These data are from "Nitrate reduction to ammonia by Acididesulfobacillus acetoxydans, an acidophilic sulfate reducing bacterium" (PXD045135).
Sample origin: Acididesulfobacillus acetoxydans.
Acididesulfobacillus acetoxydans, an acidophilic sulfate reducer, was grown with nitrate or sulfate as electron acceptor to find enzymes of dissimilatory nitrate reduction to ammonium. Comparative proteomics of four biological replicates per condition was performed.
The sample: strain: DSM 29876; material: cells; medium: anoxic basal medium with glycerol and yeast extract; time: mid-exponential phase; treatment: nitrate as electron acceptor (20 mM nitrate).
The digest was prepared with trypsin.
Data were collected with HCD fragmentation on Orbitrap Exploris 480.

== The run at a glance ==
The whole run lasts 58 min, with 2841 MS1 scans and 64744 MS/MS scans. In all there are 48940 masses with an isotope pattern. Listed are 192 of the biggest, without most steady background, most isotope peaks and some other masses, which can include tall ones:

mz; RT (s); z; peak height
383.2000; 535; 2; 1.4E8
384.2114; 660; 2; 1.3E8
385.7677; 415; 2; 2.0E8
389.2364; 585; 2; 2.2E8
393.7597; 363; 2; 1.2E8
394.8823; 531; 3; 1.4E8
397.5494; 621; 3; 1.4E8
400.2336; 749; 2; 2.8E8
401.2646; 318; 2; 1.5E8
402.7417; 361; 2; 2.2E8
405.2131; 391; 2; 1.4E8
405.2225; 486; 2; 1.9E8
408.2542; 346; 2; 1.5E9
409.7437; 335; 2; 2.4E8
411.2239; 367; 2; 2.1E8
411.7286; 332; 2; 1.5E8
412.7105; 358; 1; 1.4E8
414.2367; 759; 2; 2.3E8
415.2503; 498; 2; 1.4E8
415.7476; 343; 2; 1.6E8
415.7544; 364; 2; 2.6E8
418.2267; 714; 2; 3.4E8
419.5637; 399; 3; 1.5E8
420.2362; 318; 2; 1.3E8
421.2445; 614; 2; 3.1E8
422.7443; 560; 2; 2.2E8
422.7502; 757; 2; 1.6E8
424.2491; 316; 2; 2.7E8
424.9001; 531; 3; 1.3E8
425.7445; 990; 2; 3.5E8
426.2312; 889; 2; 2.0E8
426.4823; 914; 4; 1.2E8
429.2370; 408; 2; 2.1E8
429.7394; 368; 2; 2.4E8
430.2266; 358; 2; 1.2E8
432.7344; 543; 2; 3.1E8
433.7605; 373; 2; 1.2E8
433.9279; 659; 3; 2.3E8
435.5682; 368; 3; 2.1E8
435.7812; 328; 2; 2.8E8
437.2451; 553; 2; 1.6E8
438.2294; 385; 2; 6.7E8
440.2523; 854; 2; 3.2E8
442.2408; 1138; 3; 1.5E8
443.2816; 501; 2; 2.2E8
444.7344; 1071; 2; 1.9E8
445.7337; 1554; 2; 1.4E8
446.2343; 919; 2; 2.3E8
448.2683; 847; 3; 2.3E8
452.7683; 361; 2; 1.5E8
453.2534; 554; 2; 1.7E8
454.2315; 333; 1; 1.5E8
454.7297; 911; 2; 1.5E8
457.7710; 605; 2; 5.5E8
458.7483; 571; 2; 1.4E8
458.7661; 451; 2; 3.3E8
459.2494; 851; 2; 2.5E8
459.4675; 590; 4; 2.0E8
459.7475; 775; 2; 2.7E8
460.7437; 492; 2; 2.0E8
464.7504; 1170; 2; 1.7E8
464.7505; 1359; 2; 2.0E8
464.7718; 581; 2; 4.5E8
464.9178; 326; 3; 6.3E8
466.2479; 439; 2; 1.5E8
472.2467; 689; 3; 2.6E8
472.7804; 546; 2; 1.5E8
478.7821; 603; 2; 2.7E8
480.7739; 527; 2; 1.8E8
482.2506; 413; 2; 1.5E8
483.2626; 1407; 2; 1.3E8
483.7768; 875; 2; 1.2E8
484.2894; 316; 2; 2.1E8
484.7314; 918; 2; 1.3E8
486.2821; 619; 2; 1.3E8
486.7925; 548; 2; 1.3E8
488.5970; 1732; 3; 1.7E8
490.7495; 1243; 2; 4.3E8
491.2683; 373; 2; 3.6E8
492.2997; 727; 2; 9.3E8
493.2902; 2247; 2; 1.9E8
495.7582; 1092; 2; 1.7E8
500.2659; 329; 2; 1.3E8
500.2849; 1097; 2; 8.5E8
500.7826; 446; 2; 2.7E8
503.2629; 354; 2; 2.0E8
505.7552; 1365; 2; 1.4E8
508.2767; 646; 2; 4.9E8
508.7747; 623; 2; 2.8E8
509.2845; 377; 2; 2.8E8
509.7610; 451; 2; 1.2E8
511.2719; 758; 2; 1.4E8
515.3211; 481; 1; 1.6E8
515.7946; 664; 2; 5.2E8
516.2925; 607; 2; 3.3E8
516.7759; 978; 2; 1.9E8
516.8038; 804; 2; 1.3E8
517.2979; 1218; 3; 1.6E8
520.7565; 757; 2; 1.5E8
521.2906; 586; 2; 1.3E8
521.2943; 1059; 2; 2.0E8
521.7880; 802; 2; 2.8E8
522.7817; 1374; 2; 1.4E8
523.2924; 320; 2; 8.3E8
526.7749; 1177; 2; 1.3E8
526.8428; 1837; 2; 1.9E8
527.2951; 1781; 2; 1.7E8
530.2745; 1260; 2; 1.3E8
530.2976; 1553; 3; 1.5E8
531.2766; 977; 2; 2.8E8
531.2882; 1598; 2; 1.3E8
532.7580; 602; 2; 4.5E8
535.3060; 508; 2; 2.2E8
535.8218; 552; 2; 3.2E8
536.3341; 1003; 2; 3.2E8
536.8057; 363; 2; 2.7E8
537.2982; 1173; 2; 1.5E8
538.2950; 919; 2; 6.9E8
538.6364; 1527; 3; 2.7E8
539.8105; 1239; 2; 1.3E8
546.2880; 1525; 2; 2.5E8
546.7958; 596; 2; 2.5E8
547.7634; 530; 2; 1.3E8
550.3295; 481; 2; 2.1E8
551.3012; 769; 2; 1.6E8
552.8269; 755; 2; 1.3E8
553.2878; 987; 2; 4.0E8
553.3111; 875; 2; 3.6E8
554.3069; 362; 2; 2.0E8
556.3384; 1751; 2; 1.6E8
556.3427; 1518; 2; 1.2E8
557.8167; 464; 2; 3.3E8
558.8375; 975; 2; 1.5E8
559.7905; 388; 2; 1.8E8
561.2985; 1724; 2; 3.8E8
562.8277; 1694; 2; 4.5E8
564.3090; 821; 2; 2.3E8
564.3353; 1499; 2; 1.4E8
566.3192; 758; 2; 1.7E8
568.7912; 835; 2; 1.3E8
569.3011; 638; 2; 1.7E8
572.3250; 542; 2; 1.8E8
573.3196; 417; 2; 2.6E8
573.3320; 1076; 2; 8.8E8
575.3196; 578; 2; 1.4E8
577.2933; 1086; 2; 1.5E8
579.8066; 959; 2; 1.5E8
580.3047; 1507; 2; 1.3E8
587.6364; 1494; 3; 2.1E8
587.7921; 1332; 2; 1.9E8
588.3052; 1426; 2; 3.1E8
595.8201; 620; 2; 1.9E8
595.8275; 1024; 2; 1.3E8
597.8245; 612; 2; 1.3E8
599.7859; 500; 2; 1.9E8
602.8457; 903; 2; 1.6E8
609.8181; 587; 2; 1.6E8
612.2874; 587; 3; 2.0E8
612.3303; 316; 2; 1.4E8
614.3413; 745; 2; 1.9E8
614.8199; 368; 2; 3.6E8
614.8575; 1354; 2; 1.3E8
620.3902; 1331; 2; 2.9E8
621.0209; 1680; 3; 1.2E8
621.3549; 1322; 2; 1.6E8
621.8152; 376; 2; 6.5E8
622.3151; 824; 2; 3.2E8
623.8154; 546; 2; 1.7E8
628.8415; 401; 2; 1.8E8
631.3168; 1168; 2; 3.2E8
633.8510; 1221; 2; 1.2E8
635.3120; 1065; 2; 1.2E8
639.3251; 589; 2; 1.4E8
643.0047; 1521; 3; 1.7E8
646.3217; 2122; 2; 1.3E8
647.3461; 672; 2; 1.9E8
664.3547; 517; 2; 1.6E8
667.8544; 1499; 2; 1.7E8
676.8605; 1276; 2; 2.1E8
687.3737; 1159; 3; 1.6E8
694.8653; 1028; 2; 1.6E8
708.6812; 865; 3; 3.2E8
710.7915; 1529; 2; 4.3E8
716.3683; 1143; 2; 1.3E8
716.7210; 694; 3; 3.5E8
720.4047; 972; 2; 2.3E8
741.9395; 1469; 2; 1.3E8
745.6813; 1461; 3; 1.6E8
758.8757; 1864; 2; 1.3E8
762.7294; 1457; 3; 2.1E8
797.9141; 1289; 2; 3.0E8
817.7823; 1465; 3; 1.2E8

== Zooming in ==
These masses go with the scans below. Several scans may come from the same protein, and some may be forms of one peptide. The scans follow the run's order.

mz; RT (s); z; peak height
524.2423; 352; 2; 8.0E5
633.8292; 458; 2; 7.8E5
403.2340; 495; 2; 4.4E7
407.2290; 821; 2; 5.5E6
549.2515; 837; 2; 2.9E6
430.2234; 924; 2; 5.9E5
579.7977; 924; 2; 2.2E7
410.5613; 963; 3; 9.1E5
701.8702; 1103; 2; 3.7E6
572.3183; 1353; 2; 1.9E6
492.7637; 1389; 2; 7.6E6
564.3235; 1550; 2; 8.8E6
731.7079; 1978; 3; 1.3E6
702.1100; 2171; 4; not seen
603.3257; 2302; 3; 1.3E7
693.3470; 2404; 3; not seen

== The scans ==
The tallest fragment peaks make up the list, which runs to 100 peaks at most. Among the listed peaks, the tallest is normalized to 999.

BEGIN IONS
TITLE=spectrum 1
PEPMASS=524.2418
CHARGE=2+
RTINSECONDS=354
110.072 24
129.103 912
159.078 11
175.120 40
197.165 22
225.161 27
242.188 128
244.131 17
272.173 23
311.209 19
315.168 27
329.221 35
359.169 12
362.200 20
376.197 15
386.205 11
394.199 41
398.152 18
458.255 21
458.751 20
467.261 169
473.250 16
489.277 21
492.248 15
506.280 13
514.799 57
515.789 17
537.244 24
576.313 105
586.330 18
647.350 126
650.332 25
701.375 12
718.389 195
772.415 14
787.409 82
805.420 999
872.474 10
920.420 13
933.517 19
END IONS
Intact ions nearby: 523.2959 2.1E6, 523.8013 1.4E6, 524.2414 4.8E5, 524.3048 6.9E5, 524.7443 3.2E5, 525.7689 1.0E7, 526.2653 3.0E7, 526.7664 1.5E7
Fragment assignments: y1 at 175.120, y4 at 537.244, y5 at 650.332, y6^2 at 394.199, b3 at 398.152, y4-CH4SO at 473.250, y5-CH4SO at 586.330, y6-CH4SO^2 at 362.200, imm(H) at 110.072
Rank 1: MEHLTM(+15.99)NR (confidence 0.90)
Probable co-eluting peptide: LKSAASLNSR [z=2] - b2 at 242.188, b3 at 329.221, y3 at 376.197, y4 at 489.277, y5 at 576.313, y6 at 647.350, y7 at 718.389, y8 at 805.420, y9 at 933.517

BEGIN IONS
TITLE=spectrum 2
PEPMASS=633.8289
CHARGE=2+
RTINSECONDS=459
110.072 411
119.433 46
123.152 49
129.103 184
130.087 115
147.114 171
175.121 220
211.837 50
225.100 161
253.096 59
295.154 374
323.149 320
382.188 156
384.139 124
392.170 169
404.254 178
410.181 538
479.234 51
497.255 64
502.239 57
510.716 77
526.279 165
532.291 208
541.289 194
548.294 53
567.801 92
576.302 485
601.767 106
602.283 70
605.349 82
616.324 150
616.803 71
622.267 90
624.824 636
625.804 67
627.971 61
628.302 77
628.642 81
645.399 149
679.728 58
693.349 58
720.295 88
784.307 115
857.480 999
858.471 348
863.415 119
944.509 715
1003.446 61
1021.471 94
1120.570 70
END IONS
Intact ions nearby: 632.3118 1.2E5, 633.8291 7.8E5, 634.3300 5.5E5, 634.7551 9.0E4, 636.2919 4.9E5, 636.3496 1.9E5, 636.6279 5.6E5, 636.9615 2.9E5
Fragment assignments: y1 at 147.114, y4 at 404.254, y6 at 645.399, y8 at 857.480, y9 at 944.509, y10^2 at 541.289, b4 at 323.149, b5 at 410.181, b7 at 622.267, b9 at 863.415, b11 at 1021.471, y1-H2O at 129.103, y1-NH3 at 130.087, y10-H2O^2 at 532.291, y11-H2O^2 at 567.801, b5-H2O at 392.170, b11-H2O^2 at 502.239, a4 at 295.154, a5 at 382.188, p-H2O^2 at 624.824, int. HS at 225.100, imm(H) at 110.072
Rank 1: GGAHSPDIQTGVK (confidence 0.99)

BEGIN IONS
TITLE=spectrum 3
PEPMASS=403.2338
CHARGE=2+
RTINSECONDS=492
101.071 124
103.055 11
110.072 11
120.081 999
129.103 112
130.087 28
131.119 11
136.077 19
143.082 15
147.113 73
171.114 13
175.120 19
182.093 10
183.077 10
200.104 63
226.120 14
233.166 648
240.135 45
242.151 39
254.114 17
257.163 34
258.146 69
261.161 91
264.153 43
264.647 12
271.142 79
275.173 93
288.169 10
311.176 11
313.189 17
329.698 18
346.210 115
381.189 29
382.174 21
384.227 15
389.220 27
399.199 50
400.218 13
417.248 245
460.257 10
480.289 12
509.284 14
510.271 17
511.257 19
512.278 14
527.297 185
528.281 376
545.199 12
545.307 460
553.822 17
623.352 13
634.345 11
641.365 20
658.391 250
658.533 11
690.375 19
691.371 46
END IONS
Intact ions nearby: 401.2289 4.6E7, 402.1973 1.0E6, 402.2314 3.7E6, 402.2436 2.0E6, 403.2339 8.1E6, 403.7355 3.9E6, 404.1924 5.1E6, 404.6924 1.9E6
Fragment assignments: y1 at 147.113, y2 at 275.173, y3 at 346.210, y4 at 417.248, y5 at 545.307, y6 at 658.391, y6^2 at 329.698, b2 at 261.161, b3 at 389.220, b4 at 460.257, y1-H2O at 129.103, y1-NH3 at 130.087, y2-H2O at 257.163, y2-NH3 at 258.146, y4-NH3 at 400.218, y5-NH3 at 528.281, y5-NH3^2 at 264.647, y6-NH3 at 641.365, a2 at 233.166, int. AA at 143.082, int. QA at 200.104, int. LQ at 242.151, int. QAA at 271.142, int. LQA at 313.189, int. LQAA at 384.227, int. QAAQ at 399.199, imm(Q) at 101.071, imm(F) at 120.081
Rank 1: FLQAAQK (confidence 0.99)

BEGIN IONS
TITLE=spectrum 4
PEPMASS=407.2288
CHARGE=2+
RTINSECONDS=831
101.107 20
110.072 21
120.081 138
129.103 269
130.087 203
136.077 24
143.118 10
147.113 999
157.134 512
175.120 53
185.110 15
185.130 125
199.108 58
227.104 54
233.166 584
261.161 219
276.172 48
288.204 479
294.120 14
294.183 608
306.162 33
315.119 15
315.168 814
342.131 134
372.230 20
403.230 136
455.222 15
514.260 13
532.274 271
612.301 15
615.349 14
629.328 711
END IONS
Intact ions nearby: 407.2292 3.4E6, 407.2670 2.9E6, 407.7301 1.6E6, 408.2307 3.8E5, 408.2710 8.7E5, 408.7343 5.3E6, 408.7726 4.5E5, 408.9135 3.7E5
Fragment assignments: y1 at 175.120, y2 at 288.204, y3 at 403.230, y4 at 532.274, y5 at 629.328, y5^2 at 315.168, b2 at 185.130, y4-H2O at 514.260, y5-NH3 at 612.301, y5-H2O^2 at 306.162, a2 at 157.134, int. PE-CO at 199.108, int. PE at 227.104, int. PED at 342.131
Rank 1: ALPEDIR (confidence 0.99)

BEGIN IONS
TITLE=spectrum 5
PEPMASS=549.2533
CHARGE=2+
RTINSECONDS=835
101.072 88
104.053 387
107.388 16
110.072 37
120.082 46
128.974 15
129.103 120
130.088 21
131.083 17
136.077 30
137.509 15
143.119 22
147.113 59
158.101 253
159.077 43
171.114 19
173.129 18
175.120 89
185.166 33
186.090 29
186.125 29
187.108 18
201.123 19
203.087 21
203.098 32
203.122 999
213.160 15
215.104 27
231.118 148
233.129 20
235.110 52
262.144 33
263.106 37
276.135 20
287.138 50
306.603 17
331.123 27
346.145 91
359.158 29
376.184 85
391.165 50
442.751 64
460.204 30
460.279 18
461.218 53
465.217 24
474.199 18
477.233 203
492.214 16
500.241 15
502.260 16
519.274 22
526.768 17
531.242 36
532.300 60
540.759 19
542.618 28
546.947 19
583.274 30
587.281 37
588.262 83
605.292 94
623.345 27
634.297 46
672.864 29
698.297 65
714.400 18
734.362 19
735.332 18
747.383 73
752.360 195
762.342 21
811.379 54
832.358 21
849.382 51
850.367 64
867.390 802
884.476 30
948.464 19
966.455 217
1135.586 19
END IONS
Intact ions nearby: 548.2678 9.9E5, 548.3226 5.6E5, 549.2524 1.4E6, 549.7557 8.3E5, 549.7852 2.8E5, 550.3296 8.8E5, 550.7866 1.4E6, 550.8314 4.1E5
Fragment assignments: y1 at 147.113, y2 at 262.144, y3 at 376.184, y4 at 477.233, y5 at 605.292, y6 at 752.360, y7 at 867.390, y8 at 966.455, b2 at 231.118, b3 at 346.145, y1-H2O at 129.103, y1-NH3 at 130.088, y3-NH3 at 359.158, y4-NH3 at 460.204, y5-H2O at 587.281, y5-NH3 at 588.262, y6-NH3 at 735.332, y7-H2O at 849.382, y7-NH3 at 850.367, a2 at 203.122, int. VD-CO at 187.108, int. VD at 215.104, int. DF-CO at 235.110, int. DF at 263.106, int. FQ at 276.135, int. DFQ at 391.165, int. DFQT at 492.214, imm(Q) at 101.072, imm(M) at 104.053, imm(F) at 120.082
Rank 1: MVDFQTNDK (confidence 0.99)

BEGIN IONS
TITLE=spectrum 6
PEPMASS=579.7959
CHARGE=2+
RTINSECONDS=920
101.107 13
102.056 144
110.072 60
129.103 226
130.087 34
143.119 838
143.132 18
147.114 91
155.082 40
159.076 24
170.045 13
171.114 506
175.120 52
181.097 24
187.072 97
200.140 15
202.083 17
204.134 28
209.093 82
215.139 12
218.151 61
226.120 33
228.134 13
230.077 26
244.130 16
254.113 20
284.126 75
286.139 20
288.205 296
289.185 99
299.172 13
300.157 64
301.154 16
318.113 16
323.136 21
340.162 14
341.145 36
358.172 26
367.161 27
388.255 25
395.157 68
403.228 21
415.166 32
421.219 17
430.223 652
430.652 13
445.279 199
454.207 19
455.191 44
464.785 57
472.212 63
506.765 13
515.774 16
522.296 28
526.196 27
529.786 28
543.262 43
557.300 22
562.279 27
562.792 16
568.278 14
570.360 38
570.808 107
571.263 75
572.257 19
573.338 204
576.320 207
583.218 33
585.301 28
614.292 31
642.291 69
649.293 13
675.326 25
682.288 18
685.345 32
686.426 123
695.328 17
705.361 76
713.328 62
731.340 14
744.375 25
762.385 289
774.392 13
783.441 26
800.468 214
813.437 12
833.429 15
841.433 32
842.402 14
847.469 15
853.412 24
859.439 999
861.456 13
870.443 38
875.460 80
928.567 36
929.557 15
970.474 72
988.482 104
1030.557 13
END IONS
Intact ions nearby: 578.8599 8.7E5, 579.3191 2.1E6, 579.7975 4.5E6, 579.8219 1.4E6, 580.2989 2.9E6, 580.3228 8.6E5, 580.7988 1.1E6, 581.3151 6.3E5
Fragment assignments: y1 at 147.114, y2 at 218.151, y3 at 289.185, y4 at 388.255, y5 at 445.279, y6 at 576.320, y7 at 705.361, y8 at 762.385, y9 at 859.439, y9^2 at 430.223, y10 at 988.482, b2 at 171.114, b3 at 300.157, y1-H2O at 129.103, y1-NH3 at 130.087, y2-H2O at 200.140, y8-H2O at 744.375, y9-H2O at 841.433, y9-H2O^2 at 421.219, y10-H2O at 970.474, a2 at 143.119, int. PG at 155.082, int. GE-CO at 159.076, int. GE at 187.072, int. GVA at 228.134, int. EPG at 284.126, int. GVAA at 299.172, int. GEM at 318.113, int. PGEM at 415.166, imm(K) at 101.107, imm(E) at 102.056
Rank 1: GIEPGEMGVAAK (confidence 0.99)

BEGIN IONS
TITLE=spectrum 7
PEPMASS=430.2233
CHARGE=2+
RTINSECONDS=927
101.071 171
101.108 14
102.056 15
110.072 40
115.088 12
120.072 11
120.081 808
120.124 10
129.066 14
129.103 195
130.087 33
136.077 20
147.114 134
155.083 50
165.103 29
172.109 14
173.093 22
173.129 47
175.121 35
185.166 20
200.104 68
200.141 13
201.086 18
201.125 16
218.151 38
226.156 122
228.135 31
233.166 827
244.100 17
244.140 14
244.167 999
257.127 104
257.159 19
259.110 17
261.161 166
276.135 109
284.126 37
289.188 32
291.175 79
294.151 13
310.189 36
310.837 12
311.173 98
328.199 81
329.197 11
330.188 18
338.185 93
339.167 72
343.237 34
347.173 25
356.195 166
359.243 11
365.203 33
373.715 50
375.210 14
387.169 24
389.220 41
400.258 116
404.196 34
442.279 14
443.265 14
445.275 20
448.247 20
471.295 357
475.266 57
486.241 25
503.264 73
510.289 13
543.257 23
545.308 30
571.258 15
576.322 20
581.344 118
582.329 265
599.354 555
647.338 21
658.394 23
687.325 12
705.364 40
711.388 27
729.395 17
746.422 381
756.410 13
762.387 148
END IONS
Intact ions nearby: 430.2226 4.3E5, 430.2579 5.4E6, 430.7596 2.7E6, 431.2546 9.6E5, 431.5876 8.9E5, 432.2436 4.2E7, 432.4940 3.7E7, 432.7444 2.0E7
Relative to scan 6, the neutral mass is about 299.15 Da lighter. The two peak together, so the shorter may have broken off the longer in the ion source. Recurring here: scan 6's y1, y2, y3, y5, y6, y7 and y8.
Fragment assignments: y1 at 147.114, y2 at 218.151, y3 at 289.188, y5 at 445.275, y6 at 576.322, y7 at 705.364, y8 at 762.387, b2 at 155.083, b3 at 284.126, b6 at 571.258, y1-H2O at 129.103, y1-NH3 at 130.087, y2-H2O at 200.141, y2-NH3 at 201.125, imm(K) at 101.108, imm(E) at 102.056
Rank 1: PGEMGVAAK (confidence 0.90)

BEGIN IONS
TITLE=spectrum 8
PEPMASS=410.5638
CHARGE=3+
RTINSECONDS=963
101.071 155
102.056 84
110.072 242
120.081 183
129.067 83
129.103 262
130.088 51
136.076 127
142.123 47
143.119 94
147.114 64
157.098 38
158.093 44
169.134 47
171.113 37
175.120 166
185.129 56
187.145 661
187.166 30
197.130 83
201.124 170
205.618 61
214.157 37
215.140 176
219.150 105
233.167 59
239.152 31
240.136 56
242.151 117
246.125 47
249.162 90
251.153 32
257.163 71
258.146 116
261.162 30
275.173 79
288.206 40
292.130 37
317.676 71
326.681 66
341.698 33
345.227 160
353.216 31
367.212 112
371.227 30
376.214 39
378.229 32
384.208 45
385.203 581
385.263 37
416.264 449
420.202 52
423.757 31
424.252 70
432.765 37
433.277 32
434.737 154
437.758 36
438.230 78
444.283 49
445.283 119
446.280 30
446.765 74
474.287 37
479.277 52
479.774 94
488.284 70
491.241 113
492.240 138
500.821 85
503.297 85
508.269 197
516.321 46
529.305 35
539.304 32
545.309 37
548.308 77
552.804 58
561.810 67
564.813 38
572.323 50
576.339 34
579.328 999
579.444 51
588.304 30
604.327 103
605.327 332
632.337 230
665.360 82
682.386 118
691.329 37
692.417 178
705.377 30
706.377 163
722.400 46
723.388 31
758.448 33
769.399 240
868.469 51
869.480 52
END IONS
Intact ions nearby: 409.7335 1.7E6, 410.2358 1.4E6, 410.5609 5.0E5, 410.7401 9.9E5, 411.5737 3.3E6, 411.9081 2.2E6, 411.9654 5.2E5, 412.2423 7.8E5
Fragment assignments: y1 at 175.120, y2 at 288.206, y4 at 503.297, y5 at 632.337, y6 at 769.399, y6^2 at 385.203, y7 at 868.469, y7^2 at 434.737, y8^2 at 508.269, y9^2 at 564.813, b2 at 215.140, y1-NH3 at 158.093, b2-H2O at 197.130, a2 at 187.145, int. FVH at 384.208, imm(E) at 102.056, imm(H) at 110.072, imm(F) at 120.081, y7+i at 869.480
Rank 1: TLFVHENTLR (confidence 0.99)
Probable co-eluting peptide: GAIYAGIR [z=2] - b2 at 129.067, b3 at 242.151, y3 at 345.227, y4 at 416.264, y5 at 579.328, y6 at 692.417

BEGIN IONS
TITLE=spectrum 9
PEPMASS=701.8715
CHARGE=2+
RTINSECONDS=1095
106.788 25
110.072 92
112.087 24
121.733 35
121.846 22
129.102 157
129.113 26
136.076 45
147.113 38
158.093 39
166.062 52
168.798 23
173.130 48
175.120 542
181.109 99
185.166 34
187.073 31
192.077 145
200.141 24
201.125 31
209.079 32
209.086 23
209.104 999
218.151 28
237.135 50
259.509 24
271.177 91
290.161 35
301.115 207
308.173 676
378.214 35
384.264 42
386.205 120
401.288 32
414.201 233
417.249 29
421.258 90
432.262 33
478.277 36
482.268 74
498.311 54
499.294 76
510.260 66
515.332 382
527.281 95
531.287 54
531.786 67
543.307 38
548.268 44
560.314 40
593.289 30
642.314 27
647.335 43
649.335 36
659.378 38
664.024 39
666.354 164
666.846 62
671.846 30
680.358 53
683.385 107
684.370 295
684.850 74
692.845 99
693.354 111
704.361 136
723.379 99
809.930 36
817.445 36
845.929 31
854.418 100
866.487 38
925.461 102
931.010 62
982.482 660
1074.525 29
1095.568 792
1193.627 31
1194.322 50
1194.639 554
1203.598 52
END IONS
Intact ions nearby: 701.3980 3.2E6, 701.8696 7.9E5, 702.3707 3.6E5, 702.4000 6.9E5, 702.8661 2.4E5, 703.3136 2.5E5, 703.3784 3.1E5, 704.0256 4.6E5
Fragment assignments: y1 at 175.120, y4 at 432.262, y5 at 560.314, y6 at 723.379, y7 at 854.418, y8 at 925.461, y9 at 982.482, y10 at 1095.568, y11 at 1194.639, y12^2 at 666.354, b2 at 209.104, b3 at 308.173, b4 at 421.258, b5 at 478.277, b7 at 680.358, y1-NH3 at 158.093, y2-NH3 at 271.177, b3-H2O at 290.161, a2 at 181.109, p-NH3^2 at 693.354, int. HV at 237.135, int. QSGL at 386.205, imm(H) at 110.072, imm(R-NH3) at 112.087, imm(R) at 129.113, imm(Y) at 136.076
Rank 1: AHVLGAMYQSGLR (confidence 0.99)

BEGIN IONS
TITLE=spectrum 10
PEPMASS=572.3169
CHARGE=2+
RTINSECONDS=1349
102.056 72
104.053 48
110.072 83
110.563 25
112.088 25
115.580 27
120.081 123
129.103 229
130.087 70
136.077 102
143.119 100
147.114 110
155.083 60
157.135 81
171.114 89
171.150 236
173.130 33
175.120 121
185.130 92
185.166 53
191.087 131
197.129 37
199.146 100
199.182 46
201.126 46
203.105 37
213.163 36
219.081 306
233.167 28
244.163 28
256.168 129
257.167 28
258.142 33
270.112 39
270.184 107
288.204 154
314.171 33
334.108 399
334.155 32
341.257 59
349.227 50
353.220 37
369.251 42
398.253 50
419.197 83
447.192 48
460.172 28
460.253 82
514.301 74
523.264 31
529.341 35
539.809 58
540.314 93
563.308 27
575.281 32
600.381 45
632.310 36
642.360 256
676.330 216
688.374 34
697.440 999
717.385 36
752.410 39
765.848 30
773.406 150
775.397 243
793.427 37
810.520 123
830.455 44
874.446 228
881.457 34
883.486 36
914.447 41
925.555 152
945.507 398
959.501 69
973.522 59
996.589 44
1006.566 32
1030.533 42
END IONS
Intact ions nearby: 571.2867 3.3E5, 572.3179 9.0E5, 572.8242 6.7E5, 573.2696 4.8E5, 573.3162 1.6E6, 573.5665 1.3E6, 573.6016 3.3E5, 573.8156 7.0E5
Fragment assignments: y1 at 175.120, y2 at 288.204, y5 at 529.341, y6 at 600.381, y7 at 697.440, y7^2 at 349.227, y8 at 810.520, y9 at 925.555, y10 at 996.589, b2 at 219.081, b3 at 334.108, b4 at 447.192, b2-CH4SO at 155.083, b3-CH4SO at 270.112, a2 at 191.087, a4 at 419.197, p-CH4SO^2 at 540.314, p-H2O^2 at 563.308, imm(M) at 104.053, imm(R-NH3) at 112.088
Rank 1: M(+15.99)ADIPAGALIR (confidence 0.99)
Probable co-eluting peptide: VVGLVTDGDLR [z=2] - b2 at 199.146, b3 at 256.168, b4 at 369.251, y4 at 460.253, y5 at 575.281, y6 at 676.330, y7 at 775.397, y9 at 945.507

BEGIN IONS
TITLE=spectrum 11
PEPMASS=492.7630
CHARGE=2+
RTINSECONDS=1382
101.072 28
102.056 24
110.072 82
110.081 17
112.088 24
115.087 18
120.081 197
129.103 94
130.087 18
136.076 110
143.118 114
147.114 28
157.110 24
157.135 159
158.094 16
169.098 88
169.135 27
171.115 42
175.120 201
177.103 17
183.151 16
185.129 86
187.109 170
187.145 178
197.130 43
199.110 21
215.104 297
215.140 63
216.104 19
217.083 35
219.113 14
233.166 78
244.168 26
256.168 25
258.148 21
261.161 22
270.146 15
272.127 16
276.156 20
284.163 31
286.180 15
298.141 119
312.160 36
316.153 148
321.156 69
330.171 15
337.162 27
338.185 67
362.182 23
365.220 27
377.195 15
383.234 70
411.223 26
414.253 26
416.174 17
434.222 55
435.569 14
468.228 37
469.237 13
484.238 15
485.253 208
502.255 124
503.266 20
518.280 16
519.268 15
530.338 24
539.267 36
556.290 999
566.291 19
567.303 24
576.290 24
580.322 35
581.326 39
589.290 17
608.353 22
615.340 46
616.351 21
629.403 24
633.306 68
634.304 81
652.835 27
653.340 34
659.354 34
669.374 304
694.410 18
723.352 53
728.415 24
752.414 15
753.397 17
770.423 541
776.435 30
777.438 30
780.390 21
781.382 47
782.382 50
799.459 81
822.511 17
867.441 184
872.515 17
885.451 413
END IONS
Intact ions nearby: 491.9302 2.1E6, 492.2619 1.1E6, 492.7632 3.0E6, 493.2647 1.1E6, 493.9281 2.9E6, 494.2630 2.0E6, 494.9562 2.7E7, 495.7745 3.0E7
Fragment assignments: y1 at 175.120, y2 at 338.185, y3 at 485.253, y4 at 556.290, y5 at 669.374, y6 at 770.423, y7 at 885.451, b2 at 215.104, b3 at 316.153, y1-H2O at 157.110, y1-NH3 at 158.094, y2-NH3 at 321.156, y3-NH3 at 468.228, y4-NH3 at 539.267, y6-H2O at 752.414, y6-NH3 at 753.397, y7-H2O at 867.441, y7-H2O^2 at 434.222, b3-H2O at 298.141, b4-H2O at 411.223, a2 at 187.109, int. IA-CO at 157.135, int. IA at 185.129, int. TI-CO at 187.145, int. TI-H2O at 197.130, int. TI at 215.140, int. DT at 217.083, int. AF at 219.113, int. TIA at 286.180, imm(R-NH3) at 112.088, imm(F) at 120.081, imm(Y) at 136.076
Rank 1: VDTIAFYR (confidence 0.99)

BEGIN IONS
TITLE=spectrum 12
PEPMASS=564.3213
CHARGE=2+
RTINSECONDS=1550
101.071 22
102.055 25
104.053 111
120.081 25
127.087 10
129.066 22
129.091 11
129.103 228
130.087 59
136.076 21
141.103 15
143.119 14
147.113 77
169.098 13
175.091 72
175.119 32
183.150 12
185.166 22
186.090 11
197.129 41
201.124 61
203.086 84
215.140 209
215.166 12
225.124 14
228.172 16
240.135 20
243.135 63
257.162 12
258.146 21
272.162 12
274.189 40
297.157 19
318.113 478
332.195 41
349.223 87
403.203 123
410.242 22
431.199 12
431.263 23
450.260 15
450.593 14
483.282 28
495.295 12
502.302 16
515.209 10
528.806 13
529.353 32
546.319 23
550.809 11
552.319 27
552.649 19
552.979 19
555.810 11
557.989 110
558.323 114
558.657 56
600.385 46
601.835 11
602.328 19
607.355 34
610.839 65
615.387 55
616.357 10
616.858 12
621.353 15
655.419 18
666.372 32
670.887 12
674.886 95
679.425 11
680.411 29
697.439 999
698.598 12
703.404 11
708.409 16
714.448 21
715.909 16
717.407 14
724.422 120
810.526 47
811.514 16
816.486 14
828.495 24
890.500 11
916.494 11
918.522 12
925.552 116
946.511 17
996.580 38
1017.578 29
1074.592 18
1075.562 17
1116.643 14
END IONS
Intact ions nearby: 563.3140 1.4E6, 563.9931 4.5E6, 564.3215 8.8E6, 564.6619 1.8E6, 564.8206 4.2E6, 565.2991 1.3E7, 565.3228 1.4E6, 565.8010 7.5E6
Against scan 10, the neutral mass is about 15.99 Da lighter. Recurring here: scan 10's y1, y5, y6, y7, y7^2, y8, y9 and y10. Shifted by that mass: scan 10's b2 to 203.086, b3 to 318.113, b4 to 431.199.
Fragment assignments: y1 at 175.119, y5 at 529.353, y6 at 600.385, y7 at 697.439, y7^2 at 349.223, y8 at 810.526, y9 at 925.552, y10 at 996.580, b2 at 203.086, b3 at 318.113, b4 at 431.199, y7-NH3 at 680.411, a2 at 175.091, a4 at 403.203, p-NH3^2 at 555.810, int. AG-CO at 101.071, int. AG at 129.066, int. PA-CO at 141.103, int. PA at 169.098, int. PAGA at 297.157, int. PAGAL at 410.242, imm(M) at 104.053
Rank 1: MADIPAGALIR (confidence 0.99)
Probable co-eluting peptide: DGENVLLDVR [z=2] - y2 at 274.189, y4 at 502.302, b5 at 515.209, y5 at 615.387, y7 at 828.495

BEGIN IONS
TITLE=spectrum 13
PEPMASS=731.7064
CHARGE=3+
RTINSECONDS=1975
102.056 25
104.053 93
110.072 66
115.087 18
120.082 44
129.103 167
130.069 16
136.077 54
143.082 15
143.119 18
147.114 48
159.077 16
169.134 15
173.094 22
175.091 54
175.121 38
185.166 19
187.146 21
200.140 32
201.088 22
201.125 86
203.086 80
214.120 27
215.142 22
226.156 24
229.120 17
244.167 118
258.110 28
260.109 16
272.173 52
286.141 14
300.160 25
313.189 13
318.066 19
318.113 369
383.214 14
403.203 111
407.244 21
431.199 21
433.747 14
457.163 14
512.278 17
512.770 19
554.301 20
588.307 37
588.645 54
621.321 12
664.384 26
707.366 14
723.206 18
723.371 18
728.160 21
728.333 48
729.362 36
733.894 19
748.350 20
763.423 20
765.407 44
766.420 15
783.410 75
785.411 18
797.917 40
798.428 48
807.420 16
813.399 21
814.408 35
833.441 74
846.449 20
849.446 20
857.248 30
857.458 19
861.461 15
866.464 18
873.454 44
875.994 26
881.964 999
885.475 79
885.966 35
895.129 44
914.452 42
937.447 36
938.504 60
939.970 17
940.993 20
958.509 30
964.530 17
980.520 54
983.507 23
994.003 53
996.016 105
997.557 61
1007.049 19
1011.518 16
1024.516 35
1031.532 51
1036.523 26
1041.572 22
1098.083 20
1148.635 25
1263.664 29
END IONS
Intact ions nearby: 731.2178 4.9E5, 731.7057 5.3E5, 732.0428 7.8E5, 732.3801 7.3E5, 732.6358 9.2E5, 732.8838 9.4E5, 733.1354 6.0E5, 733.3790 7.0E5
Compared with scan 12, this peptide measures about 1065.47 Da heavier. Recurring here: that scan's b2, b3, b4 and y1. Shifted by that mass, divided by the ion's charge: that scan's y7^2 to 881.964 (y17^2 here).
Fragment assignments: y1 at 175.121, y7 at 783.410, y13^2 at 733.894, y15^2 at 797.917, y16^2 at 833.441, y17^2 at 881.964, y18^2 at 938.504, y19^2 at 996.016, y20^2 at 1031.532, b2 at 203.086, b3 at 318.113, b4 at 431.199, y4-NH3 at 403.203, y7-H2O at 765.407, y9-H2O at 937.447, y17-NH3^2 at 873.454, b18-NH3^2 at 914.452, a2 at 175.091, int. AS at 159.077, int. SL at 201.125, int. DI at 229.120, int. ADI at 300.160, int. AGAL at 313.189, imm(E) at 102.056, imm(M) at 104.053, imm(Y) at 136.077
Rank 1: MADIPAGALIREGDSLYASSR (confidence 0.90)

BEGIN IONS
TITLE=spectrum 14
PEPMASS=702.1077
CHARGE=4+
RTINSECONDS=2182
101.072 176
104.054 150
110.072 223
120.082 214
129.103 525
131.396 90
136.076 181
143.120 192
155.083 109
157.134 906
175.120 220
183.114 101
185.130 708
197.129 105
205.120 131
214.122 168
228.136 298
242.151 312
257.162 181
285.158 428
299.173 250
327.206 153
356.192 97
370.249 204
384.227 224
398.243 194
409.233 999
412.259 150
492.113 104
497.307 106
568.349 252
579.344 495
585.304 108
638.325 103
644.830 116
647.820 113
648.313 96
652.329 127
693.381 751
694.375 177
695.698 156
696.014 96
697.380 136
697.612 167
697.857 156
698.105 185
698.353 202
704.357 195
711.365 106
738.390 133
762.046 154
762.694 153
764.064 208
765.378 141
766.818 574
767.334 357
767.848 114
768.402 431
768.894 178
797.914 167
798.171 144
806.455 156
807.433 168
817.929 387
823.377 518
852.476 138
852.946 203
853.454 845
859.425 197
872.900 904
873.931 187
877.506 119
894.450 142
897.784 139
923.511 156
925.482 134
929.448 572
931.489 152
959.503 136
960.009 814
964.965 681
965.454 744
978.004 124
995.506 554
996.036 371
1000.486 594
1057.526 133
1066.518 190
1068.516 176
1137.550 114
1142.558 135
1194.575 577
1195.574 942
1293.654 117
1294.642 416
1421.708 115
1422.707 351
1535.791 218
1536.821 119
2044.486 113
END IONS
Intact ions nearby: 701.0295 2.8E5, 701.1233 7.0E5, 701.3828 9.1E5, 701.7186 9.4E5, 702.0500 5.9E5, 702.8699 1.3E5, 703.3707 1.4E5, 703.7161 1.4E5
Fragment assignments: y1 at 175.120, y3 at 409.233, y3^2 at 205.120, y5 at 579.344, y6 at 693.381, y7 at 806.455, y8 at 877.506, b13^2 at 766.818, b14^2 at 823.377, b15^2 at 872.900, b16^2 at 929.448, b17^2 at 964.965, b18^2 at 1000.486, b21^2 at 1142.558, b21^3 at 762.046, p-H2O^4 at 697.612, p-NH3^4 at 697.857, int. LNG at 285.158, int. ALNG at 356.192, imm(H) at 110.072, imm(Y) at 136.076, p-NH3^4+i at 698.105, p-NH3^4+2i at 698.353
Rank 1: WVYRGESDSDAHELVLAALNGLPHR (confidence 0.90)
Probable co-eluting peptide: LAGGVAVIQVGAATETEMKEK [z=3] - b2 at 185.130, b3 at 242.151, b4 at 299.173, b5 at 398.243, b7 at 568.349, y9 at 1066.518, y10 at 1137.550, y11 at 1194.575, y13 at 1421.708

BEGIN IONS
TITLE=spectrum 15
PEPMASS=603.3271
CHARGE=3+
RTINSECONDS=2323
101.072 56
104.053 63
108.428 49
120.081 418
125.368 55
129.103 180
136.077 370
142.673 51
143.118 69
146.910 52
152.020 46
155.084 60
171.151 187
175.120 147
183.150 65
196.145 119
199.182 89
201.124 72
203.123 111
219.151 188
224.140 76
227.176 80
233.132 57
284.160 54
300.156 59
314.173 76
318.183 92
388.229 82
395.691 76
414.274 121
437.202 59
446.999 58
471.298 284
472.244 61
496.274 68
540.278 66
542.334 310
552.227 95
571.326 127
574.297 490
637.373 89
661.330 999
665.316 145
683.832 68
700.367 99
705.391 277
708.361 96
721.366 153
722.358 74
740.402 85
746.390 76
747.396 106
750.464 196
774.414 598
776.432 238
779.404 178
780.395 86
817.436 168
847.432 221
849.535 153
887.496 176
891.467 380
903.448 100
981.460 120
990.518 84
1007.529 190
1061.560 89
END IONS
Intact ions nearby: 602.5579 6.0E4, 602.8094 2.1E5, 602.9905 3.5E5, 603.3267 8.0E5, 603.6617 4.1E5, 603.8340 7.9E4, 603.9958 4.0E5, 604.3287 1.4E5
Fragment assignments: y1 at 175.120, y3 at 388.229, y5 at 574.297, y6 at 661.330, y7 at 774.414, y8 at 887.496, b6-H2O at 540.278, imm(Q) at 101.072, imm(Y) at 136.077
Rank 1: SSLQAAYSLLLSGENVR (confidence 0.90)
Probable co-eluting peptide: FGLMSPLAVDAYAGPGLK [z=3] - b3 at 318.183, y4 at 414.274, y5 at 471.298, y6 at 542.334, y7 at 705.391, b7 at 746.390, y8 at 776.432, b8 at 817.436, y9 at 891.467, y11 at 1061.560

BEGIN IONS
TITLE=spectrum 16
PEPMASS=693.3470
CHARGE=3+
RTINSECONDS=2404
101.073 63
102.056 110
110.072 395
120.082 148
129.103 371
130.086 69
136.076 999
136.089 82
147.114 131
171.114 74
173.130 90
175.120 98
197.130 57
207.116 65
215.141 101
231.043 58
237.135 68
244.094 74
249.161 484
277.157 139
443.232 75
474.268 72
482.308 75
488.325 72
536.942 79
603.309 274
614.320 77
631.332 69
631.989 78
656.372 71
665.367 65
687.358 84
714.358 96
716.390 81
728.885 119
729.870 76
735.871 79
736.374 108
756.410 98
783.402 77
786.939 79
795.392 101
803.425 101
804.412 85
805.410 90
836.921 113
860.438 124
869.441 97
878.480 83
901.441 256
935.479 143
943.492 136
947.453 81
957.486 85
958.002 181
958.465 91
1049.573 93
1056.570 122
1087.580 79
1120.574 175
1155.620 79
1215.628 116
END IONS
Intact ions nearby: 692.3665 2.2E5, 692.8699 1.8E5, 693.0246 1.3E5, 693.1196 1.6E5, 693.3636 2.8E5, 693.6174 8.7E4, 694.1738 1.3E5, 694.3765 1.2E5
Fragment assignments: y1 at 175.120, y4 at 474.268, y5 at 603.309, y6 at 716.390, y7 at 803.425, y10 at 1120.574, y13^2 at 714.358, y15^2 at 836.921, y16^2 at 901.441, b2 at 277.157, y9-CH4SO at 943.492, y10-CH4SO at 1056.570, y16-CH4SO^2 at 869.441, a2 at 249.161, int. LG at 171.114, int. HV at 237.135, int. EN at 244.094, imm(E) at 102.056, imm(H) at 110.072, imm(Y) at 136.076
Rank 1: YLENMAHVLGM(+15.99)SLEELGR (confidence 0.98)

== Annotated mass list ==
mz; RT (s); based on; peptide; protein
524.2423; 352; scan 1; MEHLTM(+15.99)NR; Uncharacterized protein (A0A8S0W4J8)
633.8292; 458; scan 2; GGAHSPDIQTGVK; PucR C-terminal helix-turn-helix domain protein (A0A8S0VY46)
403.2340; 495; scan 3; FLQAAQK; Uncharacterized protein (A0A8S0W4J8)
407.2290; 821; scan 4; ALPEDIR; Uncharacterized protein (A0A8S0W4J8)
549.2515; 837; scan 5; MVDFQTNDK; Activator of (R)-2-hydroxyglutaryl-CoA dehydratase (A0A8S0X2U2)
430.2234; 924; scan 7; PGEMGVAAK; Uncharacterized protein (A0A8S0W4J8)
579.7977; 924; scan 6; GIEPGEMGVAAK; Uncharacterized protein (A0A8S0W4J8)
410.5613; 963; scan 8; TLFVHENTLR; PucR C-terminal helix-turn-helix domain protein (A0A8S0VY46)
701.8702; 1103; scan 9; AHVLGAMYQSGLR; Activator of (R)-2-hydroxyglutaryl-CoA dehydratase (A0A8S0X2U2)
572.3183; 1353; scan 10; M(+15.99)ADIPAGALIR; Flagella basal body rod protein (A0A8S0WHV4)
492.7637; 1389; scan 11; VDTIAFYR; Activator of (R)-2-hydroxyglutaryl-CoA dehydratase (A0A8S0X2U2)
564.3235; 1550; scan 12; MADIPAGALIR; Flagella basal body rod protein (A0A8S0WHV4)
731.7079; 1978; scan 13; MADIPAGALIREGDSLYASSR; Flagella basal body rod protein (A0A8S0WHV4)
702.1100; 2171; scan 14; WVYRGESDSDAHELVLAALNGLPHR; Uncharacterized protein (A0A8S0W4J8)
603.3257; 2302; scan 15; SSLQAAYSLLLSGENVR; Uncharacterized protein (A0A8S0W4J8)
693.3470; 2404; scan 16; YLENMAHVLGM(+15.99)SLEELGR; Activator of (R)-2-hydroxyglutaryl-CoA dehydratase (A0A8S0X2U2)

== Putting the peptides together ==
- Scans 1, 3, 4, 6, 7, 14 and 15: 7 peptides of Uncharacterized protein (DEACI_0353, A0A8S0W4J8). These scans cover residues 81-105, 131-169 and 183-194 of its 250 residues.
- Scans 2 and 8: 2 peptides of PucR C-terminal helix-turn-helix domain protein (DEACI_1721, A0A8S0VY46). These scans cover residues 199-211 and 505-514 of its 556 residues.
- Scans 5, 9, 11 and 16: 4 peptides of Activator of (R)-2-hydroxyglutaryl-CoA dehydratase (DEACI_0126, A0A8S0X2U2). These scans cover residues 103-110, 158-170, 192-200 and 208-225 of its 326 residues.
- Scans 10, 12 and 13: 2 peptides of Flagella basal body rod protein (DEACI_0244, A0A8S0WHV4). These scans cover residues 164-184 of its 244 residues.